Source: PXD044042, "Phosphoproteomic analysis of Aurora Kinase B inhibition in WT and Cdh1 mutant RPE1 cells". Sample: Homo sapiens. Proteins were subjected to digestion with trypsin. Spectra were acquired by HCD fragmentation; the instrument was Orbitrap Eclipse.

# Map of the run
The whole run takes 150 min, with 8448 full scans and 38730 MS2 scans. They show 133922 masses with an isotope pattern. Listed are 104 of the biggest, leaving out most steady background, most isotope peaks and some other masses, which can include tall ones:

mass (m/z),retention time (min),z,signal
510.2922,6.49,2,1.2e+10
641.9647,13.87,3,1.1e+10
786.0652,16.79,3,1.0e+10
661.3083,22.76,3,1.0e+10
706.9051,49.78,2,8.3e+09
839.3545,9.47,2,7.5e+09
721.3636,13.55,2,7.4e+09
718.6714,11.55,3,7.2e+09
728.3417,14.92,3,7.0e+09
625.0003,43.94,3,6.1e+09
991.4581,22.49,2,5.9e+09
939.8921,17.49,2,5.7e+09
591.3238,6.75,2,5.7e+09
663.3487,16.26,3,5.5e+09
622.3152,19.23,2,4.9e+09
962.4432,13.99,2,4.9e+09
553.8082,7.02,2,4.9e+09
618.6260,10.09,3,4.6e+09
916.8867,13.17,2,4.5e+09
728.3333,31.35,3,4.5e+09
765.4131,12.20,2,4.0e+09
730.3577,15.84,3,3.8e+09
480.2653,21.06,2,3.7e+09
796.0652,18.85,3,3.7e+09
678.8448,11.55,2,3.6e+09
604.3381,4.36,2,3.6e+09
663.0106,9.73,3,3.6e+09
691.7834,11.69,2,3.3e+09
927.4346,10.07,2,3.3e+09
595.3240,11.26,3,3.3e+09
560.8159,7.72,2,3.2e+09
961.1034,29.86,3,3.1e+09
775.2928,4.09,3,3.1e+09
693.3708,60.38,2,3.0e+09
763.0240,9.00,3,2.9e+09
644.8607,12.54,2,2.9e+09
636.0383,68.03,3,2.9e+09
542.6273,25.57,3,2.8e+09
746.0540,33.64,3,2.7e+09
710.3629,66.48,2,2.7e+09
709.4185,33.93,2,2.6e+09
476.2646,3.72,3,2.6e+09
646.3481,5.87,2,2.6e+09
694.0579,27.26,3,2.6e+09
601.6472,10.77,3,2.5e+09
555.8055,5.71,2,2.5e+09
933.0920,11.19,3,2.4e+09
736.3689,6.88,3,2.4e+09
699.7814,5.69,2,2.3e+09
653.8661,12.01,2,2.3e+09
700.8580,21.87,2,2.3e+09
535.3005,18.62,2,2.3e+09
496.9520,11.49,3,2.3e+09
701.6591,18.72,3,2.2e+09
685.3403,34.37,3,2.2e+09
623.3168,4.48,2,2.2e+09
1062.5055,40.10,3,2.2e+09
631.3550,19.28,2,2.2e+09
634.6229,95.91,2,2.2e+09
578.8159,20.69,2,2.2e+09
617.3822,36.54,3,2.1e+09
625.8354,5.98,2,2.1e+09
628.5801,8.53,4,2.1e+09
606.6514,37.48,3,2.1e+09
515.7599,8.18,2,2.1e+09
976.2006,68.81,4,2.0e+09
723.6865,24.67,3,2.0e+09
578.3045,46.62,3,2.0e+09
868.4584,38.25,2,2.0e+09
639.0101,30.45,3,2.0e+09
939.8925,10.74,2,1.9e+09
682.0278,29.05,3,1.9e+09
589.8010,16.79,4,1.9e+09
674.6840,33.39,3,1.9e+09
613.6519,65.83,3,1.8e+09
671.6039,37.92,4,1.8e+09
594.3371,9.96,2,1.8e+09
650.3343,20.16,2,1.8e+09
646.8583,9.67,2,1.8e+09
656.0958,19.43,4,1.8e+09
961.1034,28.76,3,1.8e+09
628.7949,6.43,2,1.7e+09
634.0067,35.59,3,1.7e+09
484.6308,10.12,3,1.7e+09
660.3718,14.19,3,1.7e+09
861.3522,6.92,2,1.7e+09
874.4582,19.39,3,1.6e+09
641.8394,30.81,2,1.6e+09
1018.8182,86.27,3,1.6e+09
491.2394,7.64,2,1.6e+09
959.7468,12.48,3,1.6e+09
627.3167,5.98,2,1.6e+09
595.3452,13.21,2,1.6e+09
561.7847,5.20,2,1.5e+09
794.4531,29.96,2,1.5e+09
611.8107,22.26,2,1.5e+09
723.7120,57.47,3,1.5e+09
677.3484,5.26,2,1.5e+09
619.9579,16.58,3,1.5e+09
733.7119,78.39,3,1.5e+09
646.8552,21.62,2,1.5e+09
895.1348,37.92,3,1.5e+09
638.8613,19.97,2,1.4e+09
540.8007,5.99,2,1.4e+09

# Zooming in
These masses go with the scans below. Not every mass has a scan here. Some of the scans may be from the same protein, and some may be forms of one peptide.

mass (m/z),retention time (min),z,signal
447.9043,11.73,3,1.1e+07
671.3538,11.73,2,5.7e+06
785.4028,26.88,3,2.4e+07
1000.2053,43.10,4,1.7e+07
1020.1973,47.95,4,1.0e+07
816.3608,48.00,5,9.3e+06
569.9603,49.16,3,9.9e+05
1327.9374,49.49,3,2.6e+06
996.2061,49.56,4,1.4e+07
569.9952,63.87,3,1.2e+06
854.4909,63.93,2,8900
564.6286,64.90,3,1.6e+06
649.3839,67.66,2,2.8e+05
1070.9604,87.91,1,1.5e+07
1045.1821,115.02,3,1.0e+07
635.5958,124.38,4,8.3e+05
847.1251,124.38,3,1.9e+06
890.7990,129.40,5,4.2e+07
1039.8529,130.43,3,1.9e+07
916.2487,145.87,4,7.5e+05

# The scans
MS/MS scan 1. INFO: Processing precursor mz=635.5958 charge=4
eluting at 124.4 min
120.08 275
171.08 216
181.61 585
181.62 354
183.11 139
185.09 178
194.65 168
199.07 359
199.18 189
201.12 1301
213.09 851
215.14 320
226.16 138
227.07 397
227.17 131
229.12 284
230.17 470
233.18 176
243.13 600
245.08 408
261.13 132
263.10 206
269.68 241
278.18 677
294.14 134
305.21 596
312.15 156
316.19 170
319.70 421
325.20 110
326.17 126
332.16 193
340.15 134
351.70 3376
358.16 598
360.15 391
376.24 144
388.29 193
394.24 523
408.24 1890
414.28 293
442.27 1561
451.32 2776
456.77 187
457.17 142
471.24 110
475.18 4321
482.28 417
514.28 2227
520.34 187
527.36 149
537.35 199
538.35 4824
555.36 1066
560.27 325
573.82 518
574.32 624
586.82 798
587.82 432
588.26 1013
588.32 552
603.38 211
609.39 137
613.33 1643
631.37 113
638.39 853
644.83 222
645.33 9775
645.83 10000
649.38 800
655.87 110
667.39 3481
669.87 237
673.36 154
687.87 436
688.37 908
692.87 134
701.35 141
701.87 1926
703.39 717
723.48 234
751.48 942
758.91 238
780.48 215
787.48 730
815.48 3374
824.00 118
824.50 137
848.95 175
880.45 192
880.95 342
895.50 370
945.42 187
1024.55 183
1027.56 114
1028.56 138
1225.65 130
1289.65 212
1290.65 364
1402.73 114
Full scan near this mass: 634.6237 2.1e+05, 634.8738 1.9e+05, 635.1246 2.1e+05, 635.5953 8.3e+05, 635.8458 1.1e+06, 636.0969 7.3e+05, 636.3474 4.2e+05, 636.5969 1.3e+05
Rank 1: [+304.2071]-HLM[+15.9949]LPDFDLLEDIESK[+304.2071]
P(correct): 0.99
Protein: X-ray repair cross-complementing protein 5 (XRCC5, P13010)
Annotation: 451.32 is y1, 226.16 is y1^2+, 538.35 is y2, 269.68 is y2^2+, 667.39 is y3, 780.48 is y4, 895.50 is y5, 1024.55 is y6, 442.27 is b1, 555.36 is b2, 278.18 is b2^2+, 351.70 is b3^2+, 815.48 is b4, 408.24 is b4^2+, 456.77 is b5^2+, 1027.56 is b6, 514.28 is b6^2+, 587.82 is b7^2+, 1289.65 is b8, 645.33 is b8^2+, 1402.73 is b9, 701.87 is b9^2+, 880.45 is b12^2+, 520.34 is y2-H2O, 649.38 is y3-H2O, 325.20 is y3-H2O^2+, 537.35 is b2-H2O, 638.39 is b3-CH4SO, 751.48 is b4-CH4SO, 1225.65 is b8-CH4SO, 692.87 is b9-H2O^2+, 414.28 is a1, 527.36 is a2, 787.48 is a4, 185.09 is int(PD-CO), 199.18 is int(LL-CO), 201.12 is int(DL-CO), 213.09 is int(PD), 215.14 is int(LE-CO), 227.07 is int(ED-H2O), 227.17 is int(LL), 229.12 is int(DL), 243.13 is int(LE), 245.08 is int(ED), 261.13 is int(LM[+15.9949]), 263.10 is int(DF), 326.17 is int(LPD), 340.15 is int(LED-H2O), 358.16 is int(LED), 360.15 is int(PDF), 471.24 is int(DLLE), 475.18 is int(PDFD), 588.26 is int(PDFDL), 701.35 is int(PDFDLL), 120.08 is imm F, 305.21 is whole tag, 588.32 is b7^2+ iso1, 645.83 is b8^2+ iso1, 880.95 is b12^2+ iso1, 1028.56 is b6 iso1

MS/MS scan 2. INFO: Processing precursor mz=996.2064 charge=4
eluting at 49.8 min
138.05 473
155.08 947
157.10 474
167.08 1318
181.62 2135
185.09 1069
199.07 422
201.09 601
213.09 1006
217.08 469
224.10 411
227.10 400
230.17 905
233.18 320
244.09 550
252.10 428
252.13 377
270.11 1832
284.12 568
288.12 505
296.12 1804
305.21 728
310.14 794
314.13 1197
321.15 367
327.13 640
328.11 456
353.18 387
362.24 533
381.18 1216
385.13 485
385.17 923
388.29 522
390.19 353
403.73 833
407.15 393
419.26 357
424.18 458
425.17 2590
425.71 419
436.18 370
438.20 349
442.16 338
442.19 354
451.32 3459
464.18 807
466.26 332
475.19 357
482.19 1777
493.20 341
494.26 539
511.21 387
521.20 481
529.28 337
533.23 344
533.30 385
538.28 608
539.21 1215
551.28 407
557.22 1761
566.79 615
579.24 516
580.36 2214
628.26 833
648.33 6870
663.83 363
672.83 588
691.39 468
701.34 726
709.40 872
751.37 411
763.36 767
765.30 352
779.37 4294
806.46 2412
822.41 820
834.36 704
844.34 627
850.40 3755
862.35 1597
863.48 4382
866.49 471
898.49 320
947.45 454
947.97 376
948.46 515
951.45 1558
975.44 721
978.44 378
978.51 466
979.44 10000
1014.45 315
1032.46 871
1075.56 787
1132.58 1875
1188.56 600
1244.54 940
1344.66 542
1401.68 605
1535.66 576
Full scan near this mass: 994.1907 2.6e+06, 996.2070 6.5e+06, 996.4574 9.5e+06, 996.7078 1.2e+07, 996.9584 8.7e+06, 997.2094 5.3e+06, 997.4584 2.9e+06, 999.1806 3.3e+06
Rank 1: [+304.2071]-GGGGDMAEPSEAGDAPPDDGPPGELGPDGPDGPEEK[+304.2071]
P(correct): 0.99
Protein: U1 small nuclear ribonucleoprotein 70 kDa (SNRNP70, P08621)
Annotation: 451.32 is y1, 580.36 is y2, 709.40 is y3, 806.46 is y4, 403.73 is y4^2+, 863.48 is y5, 978.51 is y6, 1075.56 is y7, 538.28 is y7^2+, 1132.58 is y8, 566.79 is y8^2+, 1344.66 is y10, 672.83 is y10^2+, 1401.68 is y11, 701.34 is y11^2+, 822.41 is y13^2+, 947.97 is y16^2+, 1188.56 is y21^2+, 362.24 is b1, 419.26 is b2, 533.30 is b4, 648.33 is b5, 779.37 is b6, 850.40 is b7, 979.44 is b8, 1535.66 is b14, 691.39 is y3-H2O, 529.28 is y7-H2O^2+, 663.83 is y10-H2O^2+, 751.37 is a6, 951.45 is a8, 155.08 is int(GP), 157.10 is int(PS-CO), 167.08 is int(PS-H2O), 185.09 is int(PS), 199.07 is int(SE-H2O), 201.09 is int(AE), 213.09 is int(PD), 217.08 is int(SE), 227.10 is int(EP), 244.09 is int(AGD), 252.13 is int(GPP), 270.11 is int(DGP), 284.12 is int(DAP), 288.12 is int(SEA), 296.12 is int(EPS-H2O), 310.14 is int(PPD), 314.13 is int(EPS), 327.13 is int(GPDG), 328.11 is int(PDD), 381.18 is int(DAPP), 385.13 is int(PDDG), 385.17 is int(AEPS), 425.17 is int(PPDD), 442.19 is int(PSEAG), 482.19 is int(PPDDG), 494.26 is int(PPGEL), 539.21 is int(PDGPDG), 551.28 is int(PPGELG), 557.22 is int(PSEAGD), 579.24 is int(PPDDGP), 305.21 is whole tag

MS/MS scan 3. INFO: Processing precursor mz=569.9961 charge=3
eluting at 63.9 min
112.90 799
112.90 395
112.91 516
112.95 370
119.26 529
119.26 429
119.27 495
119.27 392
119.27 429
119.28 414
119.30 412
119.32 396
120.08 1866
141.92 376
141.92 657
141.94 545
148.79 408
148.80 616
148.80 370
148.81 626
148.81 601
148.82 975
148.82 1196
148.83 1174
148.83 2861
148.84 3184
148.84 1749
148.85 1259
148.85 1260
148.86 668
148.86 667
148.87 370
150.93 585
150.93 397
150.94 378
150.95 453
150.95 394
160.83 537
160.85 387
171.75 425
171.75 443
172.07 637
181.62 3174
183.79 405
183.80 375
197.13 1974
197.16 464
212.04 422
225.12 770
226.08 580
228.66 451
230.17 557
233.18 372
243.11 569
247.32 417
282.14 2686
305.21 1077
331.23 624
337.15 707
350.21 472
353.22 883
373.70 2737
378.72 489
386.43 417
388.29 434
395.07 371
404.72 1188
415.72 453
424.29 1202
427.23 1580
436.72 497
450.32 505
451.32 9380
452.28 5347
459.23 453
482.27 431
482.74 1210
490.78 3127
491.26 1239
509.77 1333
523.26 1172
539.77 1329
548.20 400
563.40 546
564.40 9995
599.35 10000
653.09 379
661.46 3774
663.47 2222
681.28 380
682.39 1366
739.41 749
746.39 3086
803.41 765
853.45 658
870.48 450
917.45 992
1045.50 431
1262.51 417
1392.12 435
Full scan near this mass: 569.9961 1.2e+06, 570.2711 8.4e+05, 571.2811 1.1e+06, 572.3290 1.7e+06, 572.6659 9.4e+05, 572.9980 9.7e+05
Rank 1: [+304.2071]-FFM[+15.9949]GNQVLK[+304.2071]
P(correct): 0.99
Protein: X-ray repair cross-complementing protein 5 (XRCC5, P13010)
Annotation: 451.32 is y1, 564.40 is y2, 663.47 is y3, 452.28 is b1, 599.35 is b2, 746.39 is b3, 803.41 is b4, 917.45 is b5, 1045.50 is b6, 682.39 is b3-CH4SO, 739.41 is b4-CH4SO, 853.45 is b5-CH4SO, 424.29 is a1, 120.08 is imm F, 305.21 is whole tag

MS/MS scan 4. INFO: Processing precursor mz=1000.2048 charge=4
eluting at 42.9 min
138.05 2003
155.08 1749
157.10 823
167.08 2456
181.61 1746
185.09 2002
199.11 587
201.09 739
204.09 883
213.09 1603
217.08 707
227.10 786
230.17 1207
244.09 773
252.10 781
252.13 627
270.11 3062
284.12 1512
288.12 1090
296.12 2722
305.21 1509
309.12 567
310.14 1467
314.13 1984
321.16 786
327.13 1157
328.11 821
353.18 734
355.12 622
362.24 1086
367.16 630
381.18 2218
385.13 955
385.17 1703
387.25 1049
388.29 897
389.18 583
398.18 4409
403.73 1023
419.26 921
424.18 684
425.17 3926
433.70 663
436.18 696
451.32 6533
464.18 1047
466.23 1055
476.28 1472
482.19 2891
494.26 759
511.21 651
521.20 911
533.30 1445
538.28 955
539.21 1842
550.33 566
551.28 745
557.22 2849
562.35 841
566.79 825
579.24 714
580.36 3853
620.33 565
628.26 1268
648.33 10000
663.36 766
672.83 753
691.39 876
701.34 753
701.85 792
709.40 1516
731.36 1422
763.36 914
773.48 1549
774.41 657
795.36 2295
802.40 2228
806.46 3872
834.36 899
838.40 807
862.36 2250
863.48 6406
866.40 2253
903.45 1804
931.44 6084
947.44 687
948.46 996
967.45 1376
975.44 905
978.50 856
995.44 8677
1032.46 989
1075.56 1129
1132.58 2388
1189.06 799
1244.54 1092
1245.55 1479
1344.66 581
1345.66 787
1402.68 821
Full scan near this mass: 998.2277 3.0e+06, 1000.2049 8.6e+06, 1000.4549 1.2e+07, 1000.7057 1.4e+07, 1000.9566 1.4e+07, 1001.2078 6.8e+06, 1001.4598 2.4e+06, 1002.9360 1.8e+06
Against scan 2, this peptide measures about 15.99 Da heavier. Shared peaks include that scan's y6, y7, y7^2+, y8, y8^2+, y10, y10^2+ and y11^2+. Moved by the same mass: scan 2's b6 to 795.36, b7 to 866.40, b8 to 995.44.
Rank 1: [+304.2071]-GGGGDM[+15.9949]AEPSEAGDAPPDDGPPGELGPDGPDGPEEK[+304.2071]
P(correct): 0.99
Protein: U1 small nuclear ribonucleoprotein 70 kDa (SNRNP70, P08621)
Annotation: 451.32 is y1, 580.36 is y2, 709.40 is y3, 806.46 is y4, 403.73 is y4^2+, 863.48 is y5, 978.50 is y6, 1075.56 is y7, 538.28 is y7^2+, 1132.58 is y8, 566.79 is y8^2+, 1344.66 is y10, 672.83 is y10^2+, 701.34 is y11^2+, 362.24 is b1, 419.26 is b2, 476.28 is b3, 533.30 is b4, 648.33 is b5, 795.36 is b6, 866.40 is b7, 995.44 is b8, 562.35 is y2-H2O, 691.39 is y3-H2O, 731.36 is b6-CH4SO, 802.40 is b7-CH4SO, 931.44 is b8-CH4SO, 620.33 is a5, 838.40 is a7, 967.45 is a8, 244.09 is int(AGD), 252.13 is int(GPP), 270.11 is int(DGP), 284.12 is int(DAP), 288.12 is int(SEA), 296.12 is int(EPS-H2O), 310.14 is int(PPD), 314.13 is int(EPS), 327.13 is int(GPDG), 328.11 is int(PDD), 367.16 is int(DGPP), 381.18 is int(DAPP), 385.13 is int(PDDG), 385.17 is int(AEPS), 425.17 is int(PPDD), 482.19 is int(PPDDG), 494.26 is int(PPGEL), 539.21 is int(PDGPDG), 551.28 is int(PPGELG), 557.22 is int(PSEAGD), 579.24 is int(PPDDGP), 305.21 is whole tag, 701.85 is y11^2+ iso1, 1345.66 is y10 iso1

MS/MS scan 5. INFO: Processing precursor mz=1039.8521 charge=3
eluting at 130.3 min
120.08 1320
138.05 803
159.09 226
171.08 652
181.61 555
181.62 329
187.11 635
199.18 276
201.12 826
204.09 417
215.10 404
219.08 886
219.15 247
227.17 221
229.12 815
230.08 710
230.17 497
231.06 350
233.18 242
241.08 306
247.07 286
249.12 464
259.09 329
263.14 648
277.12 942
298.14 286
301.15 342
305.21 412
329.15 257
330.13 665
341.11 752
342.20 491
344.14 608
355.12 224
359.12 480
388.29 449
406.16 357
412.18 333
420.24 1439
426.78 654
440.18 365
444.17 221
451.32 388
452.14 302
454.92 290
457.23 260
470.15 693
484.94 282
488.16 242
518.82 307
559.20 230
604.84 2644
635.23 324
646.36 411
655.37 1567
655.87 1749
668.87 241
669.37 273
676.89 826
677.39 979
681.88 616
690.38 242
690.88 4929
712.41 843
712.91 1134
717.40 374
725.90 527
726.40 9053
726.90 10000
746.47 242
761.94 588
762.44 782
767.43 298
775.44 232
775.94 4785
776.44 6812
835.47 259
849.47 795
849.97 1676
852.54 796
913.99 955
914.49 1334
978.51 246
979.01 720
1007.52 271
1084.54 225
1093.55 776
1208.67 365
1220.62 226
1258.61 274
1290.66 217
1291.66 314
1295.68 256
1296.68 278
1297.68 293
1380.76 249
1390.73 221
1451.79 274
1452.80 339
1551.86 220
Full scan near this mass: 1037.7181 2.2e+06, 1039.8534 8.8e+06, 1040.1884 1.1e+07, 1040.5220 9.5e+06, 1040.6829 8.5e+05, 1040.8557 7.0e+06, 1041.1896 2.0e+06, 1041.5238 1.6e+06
Rank 1: [+304.2071]-DK[+304.2071]PSGDTAAVFEEGGDVDDLLDMI
P(correct): 0.99
Protein: X-ray repair cross-complementing protein 5 (XRCC5, P13010)
Annotation: 263.14 is y2, 420.24 is b1, 852.54 is b2, 426.78 is b2^2+, 518.82 is b4^2+, 1208.67 is b6, 604.84 is b6^2+, 655.37 is b7^2+, 1380.76 is b8, 690.88 is b8^2+, 1451.79 is b9, 726.40 is b9^2+, 775.94 is b10^2+, 849.47 is b11^2+, 913.99 is b12^2+, 978.51 is b13^2+, 646.36 is b7-H2O^2+, 681.88 is b8-H2O^2+, 717.40 is b9-H2O^2+, 1084.54 is b16-NH3^2+, 230.08 is int(GGD), 329.15 is int(GGDV), 330.13 is int(DVD), 342.20 is int(DLL), 344.14 is int(DDL), 359.12 is int(EGGD), 406.16 is int(FEE), 457.23 is int(DDLL), 120.08 is imm F, 305.21 is whole tag, 655.87 is b7^2+ iso1, 726.90 is b9^2+ iso1, 776.44 is b10^2+ iso1, 914.49 is b12^2+ iso1, 1452.80 is b9 iso1

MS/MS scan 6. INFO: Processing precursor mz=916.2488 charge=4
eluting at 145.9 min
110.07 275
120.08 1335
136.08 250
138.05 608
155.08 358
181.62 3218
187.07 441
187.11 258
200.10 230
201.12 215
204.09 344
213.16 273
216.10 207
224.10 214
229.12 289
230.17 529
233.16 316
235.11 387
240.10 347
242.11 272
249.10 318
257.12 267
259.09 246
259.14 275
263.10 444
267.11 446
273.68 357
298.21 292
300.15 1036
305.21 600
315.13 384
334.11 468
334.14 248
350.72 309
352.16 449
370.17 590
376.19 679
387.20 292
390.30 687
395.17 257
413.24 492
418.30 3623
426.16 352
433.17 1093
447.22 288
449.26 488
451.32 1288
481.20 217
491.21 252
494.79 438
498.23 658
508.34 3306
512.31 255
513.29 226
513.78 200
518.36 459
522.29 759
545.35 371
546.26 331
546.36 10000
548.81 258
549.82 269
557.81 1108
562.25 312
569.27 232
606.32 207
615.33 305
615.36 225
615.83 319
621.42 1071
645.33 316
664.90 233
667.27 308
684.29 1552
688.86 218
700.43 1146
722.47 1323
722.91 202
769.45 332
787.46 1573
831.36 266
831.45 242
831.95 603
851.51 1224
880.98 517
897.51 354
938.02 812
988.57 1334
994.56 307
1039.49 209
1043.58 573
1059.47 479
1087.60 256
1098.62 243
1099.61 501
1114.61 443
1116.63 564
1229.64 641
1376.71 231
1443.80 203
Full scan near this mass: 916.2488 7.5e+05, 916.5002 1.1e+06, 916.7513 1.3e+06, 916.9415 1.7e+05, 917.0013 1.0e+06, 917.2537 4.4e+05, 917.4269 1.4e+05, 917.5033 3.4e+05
Rank 1: [+304.2071]-IQPGSQQADFLDALIVSMDVIQHETIGK[+304.2071]
P(correct): 0.99
Protein: X-ray repair cross-complementing protein 5 (XRCC5, P13010)
Annotation: 451.32 is y1, 508.34 is y2, 621.42 is y3, 722.47 is y4, 851.51 is y5, 988.57 is y6, 494.79 is y6^2+, 1116.63 is y7, 615.36 is y8^2+, 664.90 is y9^2+, 1443.80 is y10, 831.45 is y12^2+, 880.98 is y13^2+, 418.30 is b1, 546.36 is b2, 700.43 is b4, 787.46 is b5, 1043.58 is b7, 1114.61 is b8, 1229.64 is b9, 1376.71 is b10, 1098.62 is y7-H2O, 1099.61 is y7-NH3, 549.82 is y7-H2O^2+, 769.45 is b5-H2O, 897.51 is b6-H2O, 390.30 is a1, 518.36 is a2, 155.08 is int(PG), 187.07 is int(AD), 187.11 is int(VS), 200.10 is int(QA), 201.12 is int(LD-CO), 213.16 is int(IV), 216.10 is int(SQ), 224.10 is int(PGS-H2O), 229.12 is int(LD), 235.11 is int(DF-CO), 242.11 is int(PGS), 249.10 is int(HE-H2O), 257.12 is int(QQ), 263.10 is int(DF), 267.11 is int(HE), 298.21 is int(ALI), 300.15 is int(LDA), 315.13 is int(QAD), 334.11 is int(SMD), 334.14 is int(ADF), 370.17 is int(QPGS), 376.19 is int(DFL), 395.17 is int(QHE), 413.24 is int(LDAL), 433.17 is int(VSMD), 447.22 is int(ADFL), 491.21 is int(DFLD), 498.23 is int(PGSQQ), 569.27 is int(PGSQQA), 110.07 is imm H, 120.08 is imm F, 305.21 is whole tag

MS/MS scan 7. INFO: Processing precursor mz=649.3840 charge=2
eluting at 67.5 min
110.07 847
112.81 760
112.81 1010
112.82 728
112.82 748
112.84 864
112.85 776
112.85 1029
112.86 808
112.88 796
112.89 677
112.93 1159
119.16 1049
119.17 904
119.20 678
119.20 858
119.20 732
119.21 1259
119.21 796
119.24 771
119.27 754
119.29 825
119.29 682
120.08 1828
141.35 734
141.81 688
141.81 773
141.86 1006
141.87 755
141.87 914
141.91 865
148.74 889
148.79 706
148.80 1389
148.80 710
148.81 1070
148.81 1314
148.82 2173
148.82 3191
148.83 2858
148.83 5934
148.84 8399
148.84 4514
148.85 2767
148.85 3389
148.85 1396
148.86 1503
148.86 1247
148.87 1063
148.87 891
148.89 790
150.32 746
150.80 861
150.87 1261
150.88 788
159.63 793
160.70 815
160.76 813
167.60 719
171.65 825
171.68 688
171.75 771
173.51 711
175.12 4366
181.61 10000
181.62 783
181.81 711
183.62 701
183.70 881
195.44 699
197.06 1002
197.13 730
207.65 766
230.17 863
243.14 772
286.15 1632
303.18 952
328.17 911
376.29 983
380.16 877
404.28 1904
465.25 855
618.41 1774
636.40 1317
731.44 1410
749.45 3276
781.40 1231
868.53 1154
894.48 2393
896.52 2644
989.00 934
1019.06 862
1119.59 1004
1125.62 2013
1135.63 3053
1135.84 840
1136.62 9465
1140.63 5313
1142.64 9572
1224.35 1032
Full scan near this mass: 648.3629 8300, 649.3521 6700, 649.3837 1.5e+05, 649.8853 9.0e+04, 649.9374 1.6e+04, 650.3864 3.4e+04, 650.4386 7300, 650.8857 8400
Rank 1: [+304.2071]-VITMFVQR
P(correct): 0.90
Protein: X-ray repair cross-complementing protein 5 (XRCC5, P13010)
Annotation: 175.12 is y1, 303.18 is y2, 781.40 is y6, 894.48 is y7, 404.28 is b1, 618.41 is b3, 749.45 is b4, 896.52 is b5, 286.15 is y2-NH3, 731.44 is b4-H2O, 376.29 is a1, 868.53 is a5, 120.08 is imm F

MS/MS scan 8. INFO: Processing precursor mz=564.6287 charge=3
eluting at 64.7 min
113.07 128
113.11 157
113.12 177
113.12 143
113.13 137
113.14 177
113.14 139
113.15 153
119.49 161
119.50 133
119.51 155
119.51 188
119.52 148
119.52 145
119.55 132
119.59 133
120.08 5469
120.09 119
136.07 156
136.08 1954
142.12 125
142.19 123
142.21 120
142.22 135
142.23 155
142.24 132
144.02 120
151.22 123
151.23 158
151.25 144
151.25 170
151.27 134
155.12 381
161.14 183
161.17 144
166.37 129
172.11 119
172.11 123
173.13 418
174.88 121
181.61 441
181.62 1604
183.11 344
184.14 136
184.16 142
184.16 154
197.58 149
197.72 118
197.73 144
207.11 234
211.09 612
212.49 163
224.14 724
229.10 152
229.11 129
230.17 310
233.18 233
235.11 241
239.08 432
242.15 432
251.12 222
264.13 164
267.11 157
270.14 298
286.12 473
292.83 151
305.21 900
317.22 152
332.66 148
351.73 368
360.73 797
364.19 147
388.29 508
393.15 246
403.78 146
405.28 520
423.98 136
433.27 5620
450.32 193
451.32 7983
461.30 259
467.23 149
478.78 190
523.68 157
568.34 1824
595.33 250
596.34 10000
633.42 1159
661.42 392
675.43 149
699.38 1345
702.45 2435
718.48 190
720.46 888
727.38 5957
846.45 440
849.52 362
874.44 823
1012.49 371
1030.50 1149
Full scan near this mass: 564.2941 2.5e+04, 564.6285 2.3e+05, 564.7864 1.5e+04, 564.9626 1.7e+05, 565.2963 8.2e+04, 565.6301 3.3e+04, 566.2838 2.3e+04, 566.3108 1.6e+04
Rank 1: [+304.2071]-QYMFSS[+79.9663]LK[+304.2071]
P(correct): 0.90
Other candidates: [+304.2071]-QYMFS[+79.9663]SLK[+304.2071] - 0.05
The peaks do not settle the modification site.
Protein: X-ray repair cross-complementing protein 5 (XRCC5, P13010)
Annotation under the best match: 451.32 is y1, 433.27 is b1, 596.34 is b2, 727.38 is b3, 874.44 is b4, 633.42 is y3-H3PO4, 317.22 is y3-H3PO4^2+, 720.46 is y4-H3PO4, 360.73 is y4-H3PO4^2+, 1030.50 is b6-H3PO4, 405.28 is a1, 568.34 is a2, 699.38 is a3, 846.45 is a4, 207.11 is int(FS-CO), 235.11 is int(FS), 120.08 is imm F, 136.08 is imm Y, 305.21 is whole tag

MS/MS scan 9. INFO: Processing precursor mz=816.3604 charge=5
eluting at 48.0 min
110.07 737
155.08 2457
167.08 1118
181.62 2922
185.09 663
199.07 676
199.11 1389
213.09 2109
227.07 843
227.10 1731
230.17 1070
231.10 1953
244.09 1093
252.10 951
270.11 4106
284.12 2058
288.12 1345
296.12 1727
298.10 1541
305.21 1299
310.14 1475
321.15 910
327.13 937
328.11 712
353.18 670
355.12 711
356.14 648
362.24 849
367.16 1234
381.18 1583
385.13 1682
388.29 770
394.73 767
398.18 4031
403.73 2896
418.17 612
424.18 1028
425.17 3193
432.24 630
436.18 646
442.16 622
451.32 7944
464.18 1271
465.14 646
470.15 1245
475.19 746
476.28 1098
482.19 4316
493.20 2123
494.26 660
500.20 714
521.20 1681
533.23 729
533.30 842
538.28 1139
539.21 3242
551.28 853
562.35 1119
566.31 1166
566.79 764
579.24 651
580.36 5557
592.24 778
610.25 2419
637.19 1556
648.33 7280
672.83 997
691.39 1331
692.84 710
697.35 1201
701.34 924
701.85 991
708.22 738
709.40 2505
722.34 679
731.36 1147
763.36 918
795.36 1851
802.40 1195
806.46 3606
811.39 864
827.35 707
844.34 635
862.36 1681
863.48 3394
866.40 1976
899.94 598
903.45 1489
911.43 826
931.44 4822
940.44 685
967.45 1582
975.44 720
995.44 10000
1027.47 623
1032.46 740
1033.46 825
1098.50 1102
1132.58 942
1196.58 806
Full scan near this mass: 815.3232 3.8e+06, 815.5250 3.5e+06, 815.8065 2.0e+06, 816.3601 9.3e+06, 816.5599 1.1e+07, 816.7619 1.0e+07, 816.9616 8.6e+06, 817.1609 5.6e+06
Relative to scan 4, this peptide measures about 79.98 Da heavier. Recurring here: scan 4's y4, y4^2+, y5, y7^2+, y8, y8^2+, y10^2+ and y11^2+.
Rank 1: [+304.2071]-GGGGDM[+15.9949]AEPS[+79.9663]EAGDAPPDDGPPGELGPDGPDGPEEK[+304.2071]
P(correct): 0.90
Protein: U1 small nuclear ribonucleoprotein 70 kDa (SNRNP70, P08621)
Annotation: 451.32 is y1, 580.36 is y2, 709.40 is y3, 806.46 is y4, 403.73 is y4^2+, 863.48 is y5, 432.24 is y5^2+, 538.28 is y7^2+, 1132.58 is y8, 566.79 is y8^2+, 672.83 is y10^2+, 701.34 is y11^2+, 362.24 is b1, 476.28 is b3, 533.30 is b4, 648.33 is b5, 795.36 is b6, 866.40 is b7, 995.44 is b8, 562.35 is y2-H2O, 691.39 is y3-H2O, 394.73 is y4-H2O^2+, 731.36 is b6-CH4SO, 802.40 is b7-CH4SO, 931.44 is b8-CH4SO, 967.45 is a8, 244.09 is int(AGD), 270.11 is int(DGP), 284.12 is int(DAP), 310.14 is int(PPD), 327.13 is int(GPDG), 328.11 is int(PDD), 356.14 is int(PEE), 367.16 is int(DGPP), 381.18 is int(DAPP), 385.13 is int(PDDG), 425.17 is int(PPDD), 465.14 is int(AEPS[+79.9663]), 482.19 is int(PPDDG), 494.26 is int(PPGEL), 539.21 is int(PDGPDG), 551.28 is int(PPGELG), 579.24 is int(PPDDGP), 637.19 is int(PS[+79.9663]EAGD), 305.21 is whole tag, 701.85 is y11^2+ iso1

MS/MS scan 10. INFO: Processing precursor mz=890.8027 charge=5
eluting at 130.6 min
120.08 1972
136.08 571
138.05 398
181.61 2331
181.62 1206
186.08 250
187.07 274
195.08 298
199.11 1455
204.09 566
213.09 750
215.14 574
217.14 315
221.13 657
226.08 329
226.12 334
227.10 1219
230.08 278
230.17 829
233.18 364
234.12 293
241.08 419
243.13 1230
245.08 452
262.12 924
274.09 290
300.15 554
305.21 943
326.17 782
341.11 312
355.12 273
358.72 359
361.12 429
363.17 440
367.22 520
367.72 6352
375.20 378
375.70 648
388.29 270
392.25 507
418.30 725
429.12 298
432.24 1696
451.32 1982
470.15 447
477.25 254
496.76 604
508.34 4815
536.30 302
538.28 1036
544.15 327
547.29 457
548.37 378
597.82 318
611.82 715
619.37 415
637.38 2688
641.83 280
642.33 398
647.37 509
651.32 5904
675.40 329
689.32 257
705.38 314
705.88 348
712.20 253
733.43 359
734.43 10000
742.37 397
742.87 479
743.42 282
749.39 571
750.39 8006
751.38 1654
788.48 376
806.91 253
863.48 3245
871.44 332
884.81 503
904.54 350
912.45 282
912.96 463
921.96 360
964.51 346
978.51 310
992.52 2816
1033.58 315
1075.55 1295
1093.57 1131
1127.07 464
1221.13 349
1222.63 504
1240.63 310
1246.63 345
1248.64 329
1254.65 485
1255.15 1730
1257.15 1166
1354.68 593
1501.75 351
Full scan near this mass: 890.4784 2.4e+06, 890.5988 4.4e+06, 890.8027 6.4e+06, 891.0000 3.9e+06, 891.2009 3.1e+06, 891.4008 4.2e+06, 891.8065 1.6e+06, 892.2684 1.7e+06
Rank 1: [+304.2071]-SSGDVLETFNFLENADDS[+79.9663]DEDEENDMIEGIPEGK[+304.2071] selected as M+1
P(correct): 0.80
Protein: Striatin-3 (STRN3, Q13033), if the peptide is right
Annotation: 451.32 is y1, 508.34 is y2, 637.38 is y3, 734.43 is y4, 367.72 is y4^2+, 904.54 is y6, 1033.58 is y7, 392.25 is b1, 536.30 is b3, 651.32 is b4, 750.39 is b5, 863.48 is b6, 992.52 is b7, 1093.57 is b8, 1240.63 is b9, 1354.68 is b10, 1501.75 is b11, 619.37 is y3-H2O, 358.72 is y4-H2O^2+, 1075.55 is b8-H2O, 1222.63 is b9-H2O, 187.07 is int(AD), 199.11 is int(PE-CO), 215.14 is int(LE-CO), 227.10 is int(PE), 230.08 is int(ND), 234.12 is int(FN-CO), 243.13 is int(LE), 245.08 is int(DE), 262.12 is int(FN), 300.15 is int(IEG), 361.12 is int(NDM), 363.17 is int(TFN), 375.20 is int(NFL), 120.08 is imm F, 305.21 is whole tag

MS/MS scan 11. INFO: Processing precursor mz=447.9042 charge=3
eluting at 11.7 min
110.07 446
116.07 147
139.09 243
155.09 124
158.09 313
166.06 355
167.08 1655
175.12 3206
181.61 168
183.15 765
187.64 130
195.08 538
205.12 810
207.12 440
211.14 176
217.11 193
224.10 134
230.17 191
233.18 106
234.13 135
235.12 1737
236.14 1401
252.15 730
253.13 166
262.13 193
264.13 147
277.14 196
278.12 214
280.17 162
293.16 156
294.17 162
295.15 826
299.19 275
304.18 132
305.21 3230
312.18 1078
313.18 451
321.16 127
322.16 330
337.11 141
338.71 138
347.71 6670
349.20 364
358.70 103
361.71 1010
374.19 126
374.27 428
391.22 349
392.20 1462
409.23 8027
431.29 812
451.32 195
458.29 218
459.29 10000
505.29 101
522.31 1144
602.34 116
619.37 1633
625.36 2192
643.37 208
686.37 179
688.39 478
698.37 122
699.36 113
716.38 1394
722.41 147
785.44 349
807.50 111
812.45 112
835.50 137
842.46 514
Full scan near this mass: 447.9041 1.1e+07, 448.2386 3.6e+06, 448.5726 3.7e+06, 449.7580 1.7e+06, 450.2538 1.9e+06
Rank 1: [+304.2071]-PGPS[+79.9663]PLPHR
P(correct): 0.99
Protein: U1 small nuclear ribonucleoprotein 70 kDa (SNRNP70, P08621)
Annotation: 175.12 is y1, 312.18 is y2, 409.23 is y3, 205.12 is y3^2+, 522.31 is y4, 619.37 is y5, 459.29 is b2, 158.09 is y1-NH3, 294.17 is y2-H2O, 295.15 is y2-NH3, 391.22 is y3-H2O, 392.20 is y3-NH3, 505.29 is y4-NH3, 602.34 is y5-NH3, 688.39 is y6-H3PO4, 785.44 is y7-H3PO4, 842.46 is y8-H3PO4, 625.36 is b4-H3PO4, 722.41 is b5-H3PO4, 835.50 is b6-H3PO4, 374.27 is a1, 431.29 is a2, 183.15 is int(PL-CO), 207.12 is int(PH-CO), 211.14 is int(PL), 235.12 is int(PH), 110.07 is imm H, 305.21 is whole tag

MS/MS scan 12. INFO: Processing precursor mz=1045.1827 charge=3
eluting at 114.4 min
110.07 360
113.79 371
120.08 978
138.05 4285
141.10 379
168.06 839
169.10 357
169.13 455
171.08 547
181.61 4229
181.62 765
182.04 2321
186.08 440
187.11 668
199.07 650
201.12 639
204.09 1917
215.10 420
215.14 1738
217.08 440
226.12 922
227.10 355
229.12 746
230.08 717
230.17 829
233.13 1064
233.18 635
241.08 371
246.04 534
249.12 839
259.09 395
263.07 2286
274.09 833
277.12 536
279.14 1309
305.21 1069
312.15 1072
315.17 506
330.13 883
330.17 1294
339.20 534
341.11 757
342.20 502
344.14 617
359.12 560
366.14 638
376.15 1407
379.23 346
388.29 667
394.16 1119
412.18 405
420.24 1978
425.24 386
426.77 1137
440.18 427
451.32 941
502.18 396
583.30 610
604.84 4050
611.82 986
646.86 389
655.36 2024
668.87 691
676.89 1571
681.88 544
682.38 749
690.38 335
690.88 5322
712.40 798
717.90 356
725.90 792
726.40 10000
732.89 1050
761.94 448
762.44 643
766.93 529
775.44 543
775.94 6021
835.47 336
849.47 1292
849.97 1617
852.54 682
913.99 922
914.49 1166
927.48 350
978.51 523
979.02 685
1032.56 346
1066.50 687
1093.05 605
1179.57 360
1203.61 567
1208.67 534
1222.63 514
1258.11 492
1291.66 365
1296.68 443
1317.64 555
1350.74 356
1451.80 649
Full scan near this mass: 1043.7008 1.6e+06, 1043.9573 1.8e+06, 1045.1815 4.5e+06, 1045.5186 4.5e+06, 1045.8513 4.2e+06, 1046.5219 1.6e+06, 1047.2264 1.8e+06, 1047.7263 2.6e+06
Against scan 5, this peptide measures about 15.99 Da heavier. Recurring here: scan 5's b7^2+, b8^2+, b9, b9^2+, b10^2+, b11^2+, b12^2+ and b13^2+. Shifted by that mass: that scan's y2 to 279.14.
Rank 1: [+304.2071]-DK[+304.2071]PSGDTAAVFEEGGDVDDLLDM[+15.9949]I
P(correct): 0.99
Protein: X-ray repair cross-complementing protein 5 (XRCC5, P13010)
Annotation: 279.14 is y2, 394.16 is y3, 420.24 is b1, 852.54 is b2, 426.77 is b2^2+, 1208.67 is b6, 604.84 is b6^2+, 655.36 is b7^2+, 690.88 is b8^2+, 1451.80 is b9, 726.40 is b9^2+, 775.94 is b10^2+, 849.47 is b11^2+, 913.99 is b12^2+, 978.51 is b13^2+, 1093.05 is b16^2+, 215.14 is y2-CH4SO, 330.17 is y3-CH4SO, 376.15 is y3-H2O, 681.88 is b8-H2O^2+, 766.93 is b10-H2O^2+, 187.11 is int(DV-CO), 199.07 is int(DT-H2O), 201.12 is int(DL-CO), 215.10 is int(DV), 217.08 is int(DT), 229.12 is int(DL), 230.08 is int(GGD), 241.08 is int(EE-H2O), 249.12 is int(FE-CO), 259.09 is int(EE), 263.07 is int(DM[+15.9949]), 277.12 is int(FE), 330.13 is int(DVD), 342.20 is int(DLL), 344.14 is int(DDL), 359.12 is int(EGGD), 120.08 is imm F, 305.21 is whole tag, 682.38 is b8-H2O^2+ iso1, 849.97 is b11^2+ iso1, 914.49 is b12^2+ iso1, 979.02 is b13^2+ iso1

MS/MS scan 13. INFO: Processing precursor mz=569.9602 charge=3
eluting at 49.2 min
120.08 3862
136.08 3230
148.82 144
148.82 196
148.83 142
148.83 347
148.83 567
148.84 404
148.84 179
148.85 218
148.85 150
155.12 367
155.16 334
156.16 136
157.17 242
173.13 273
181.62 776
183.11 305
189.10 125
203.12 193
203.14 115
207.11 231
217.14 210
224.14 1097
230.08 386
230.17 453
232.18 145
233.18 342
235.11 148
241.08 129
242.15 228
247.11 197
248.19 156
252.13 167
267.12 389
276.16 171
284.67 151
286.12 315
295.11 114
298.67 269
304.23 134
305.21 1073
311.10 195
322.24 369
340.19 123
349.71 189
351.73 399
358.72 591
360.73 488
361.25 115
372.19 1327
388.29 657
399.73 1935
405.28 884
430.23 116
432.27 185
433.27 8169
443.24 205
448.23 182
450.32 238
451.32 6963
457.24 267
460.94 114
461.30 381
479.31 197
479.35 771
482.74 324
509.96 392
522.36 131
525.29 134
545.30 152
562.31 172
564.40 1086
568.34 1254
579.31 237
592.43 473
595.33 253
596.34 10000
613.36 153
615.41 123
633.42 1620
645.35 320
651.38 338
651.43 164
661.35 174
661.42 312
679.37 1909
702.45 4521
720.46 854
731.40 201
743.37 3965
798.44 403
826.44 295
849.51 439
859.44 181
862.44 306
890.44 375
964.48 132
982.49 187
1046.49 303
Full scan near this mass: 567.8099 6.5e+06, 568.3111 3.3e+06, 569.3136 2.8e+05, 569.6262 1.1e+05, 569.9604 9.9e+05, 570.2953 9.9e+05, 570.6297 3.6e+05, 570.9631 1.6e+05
Compared with scan 8, this peptide measures about 15.99 Da heavier. The peaks in common include that scan's b1, b2 and y1. Moved by the same mass: scan 8's b3 to 743.37, b4 to 890.44.
Rank 1: [+304.2071]-QYM[+15.9949]FSS[+79.9663]LK[+304.2071]
P(correct): 0.60
Other candidates: [+304.2071]-QYM[+15.9949]FS[+79.9663]SLK[+304.2071] - 0.40
The peaks do not settle the modification site.
Protein: X-ray repair cross-complementing protein 5 (XRCC5, P13010)
Annotation under the best match: 451.32 is y1, 564.40 is y2, 731.40 is y3, 433.27 is b1, 596.34 is b2, 743.37 is b3, 890.44 is b4, 633.42 is y3-H3PO4, 720.46 is y4-H3PO4, 360.73 is y4-H3PO4^2+, 579.31 is b2-NH3, 679.37 is b3-CH4SO, 826.44 is b4-CH4SO, 1046.49 is b6-H3PO4, 405.28 is a1, 568.34 is a2, 862.44 is a4, 207.11 is int(FS-CO), 235.11 is int(FS), 267.12 is int(M[+15.9949]F-CO), 295.11 is int(M[+15.9949]F), 311.10 is int(YM[+15.9949]), 120.08 is imm F, 136.08 is imm Y, 305.21 is whole tag

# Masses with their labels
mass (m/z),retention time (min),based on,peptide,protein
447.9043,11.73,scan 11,[+304.2071]-PGPS[+79.9663]PLPHR,SNRNP70
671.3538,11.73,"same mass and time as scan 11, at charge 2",[+304.2071]-PGPS[+79.9663]PLPHR,SNRNP70
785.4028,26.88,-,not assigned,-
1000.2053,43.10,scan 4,[+304.2071]-GGGGDM[+15.9949]AEPSEAGDAPPDDGPPGELGPDGPDGPEEK[+304.2071],SNRNP70
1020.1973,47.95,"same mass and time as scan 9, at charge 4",[+304.2071]-GGGGDM[+15.9949]AEPS[+79.9663]EAGDAPPDDGPPGELGPDGPDGPEEK[+304.2071],SNRNP70
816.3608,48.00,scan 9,[+304.2071]-GGGGDM[+15.9949]AEPS[+79.9663]EAGDAPPDDGPPGELGPDGPDGPEEK[+304.2071],SNRNP70
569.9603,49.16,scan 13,[+304.2071]-QYM[+15.9949]FSS[+79.9663]LK[+304.2071] (site uncertain),XRCC5
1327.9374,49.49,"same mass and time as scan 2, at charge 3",[+304.2071]-GGGGDMAEPSEAGDAPPDDGPPGELGPDGPDGPEEK[+304.2071],SNRNP70
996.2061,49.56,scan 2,[+304.2071]-GGGGDMAEPSEAGDAPPDDGPPGELGPDGPDGPEEK[+304.2071],SNRNP70
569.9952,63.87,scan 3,[+304.2071]-FFM[+15.9949]GNQVLK[+304.2071],XRCC5
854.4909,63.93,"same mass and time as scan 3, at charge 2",[+304.2071]-FFM[+15.9949]GNQVLK[+304.2071],XRCC5
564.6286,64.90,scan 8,[+304.2071]-QYMFSS[+79.9663]LK[+304.2071] (site uncertain),XRCC5
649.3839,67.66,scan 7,[+304.2071]-VITMFVQR,XRCC5
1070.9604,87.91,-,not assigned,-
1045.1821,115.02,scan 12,[+304.2071]-DK[+304.2071]PSGDTAAVFEEGGDVDDLLDM[+15.9949]I,XRCC5
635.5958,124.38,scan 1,[+304.2071]-HLM[+15.9949]LPDFDLLEDIESK[+304.2071],XRCC5
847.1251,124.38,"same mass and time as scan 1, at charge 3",[+304.2071]-HLM[+15.9949]LPDFDLLEDIESK[+304.2071],XRCC5
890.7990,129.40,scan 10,[+304.2071]-SSGDVLETFNFLENADDS[+79.9663]DEDEENDMIEGIPEGK[+304.2071] selected as M+1 (uncertain),"STRN3, if the peptide is right"
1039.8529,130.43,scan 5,[+304.2071]-DK[+304.2071]PSGDTAAVFEEGGDVDDLLDMI,XRCC5
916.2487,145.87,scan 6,[+304.2071]-IQPGSQQADFLDALIVSMDVIQHETIGK[+304.2071],XRCC5

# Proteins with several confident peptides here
- Scans 1, 3, 5, 6, 7, 8, 12 and 13: 6 peptides of X-ray repair cross-complementing protein 5 (XRCC5, P13010). These scans cover residues 37-44, 82-125, 355-363, 432-439 and 709-732 of its 732 residues.
- Scans 2, 4, 9 and 11: 2 peptides of U1 small nuclear ribonucleoprotein 70 kDa (SNRNP70, P08621). These scans cover residues 223-231 and 311-346 of its 437 residues.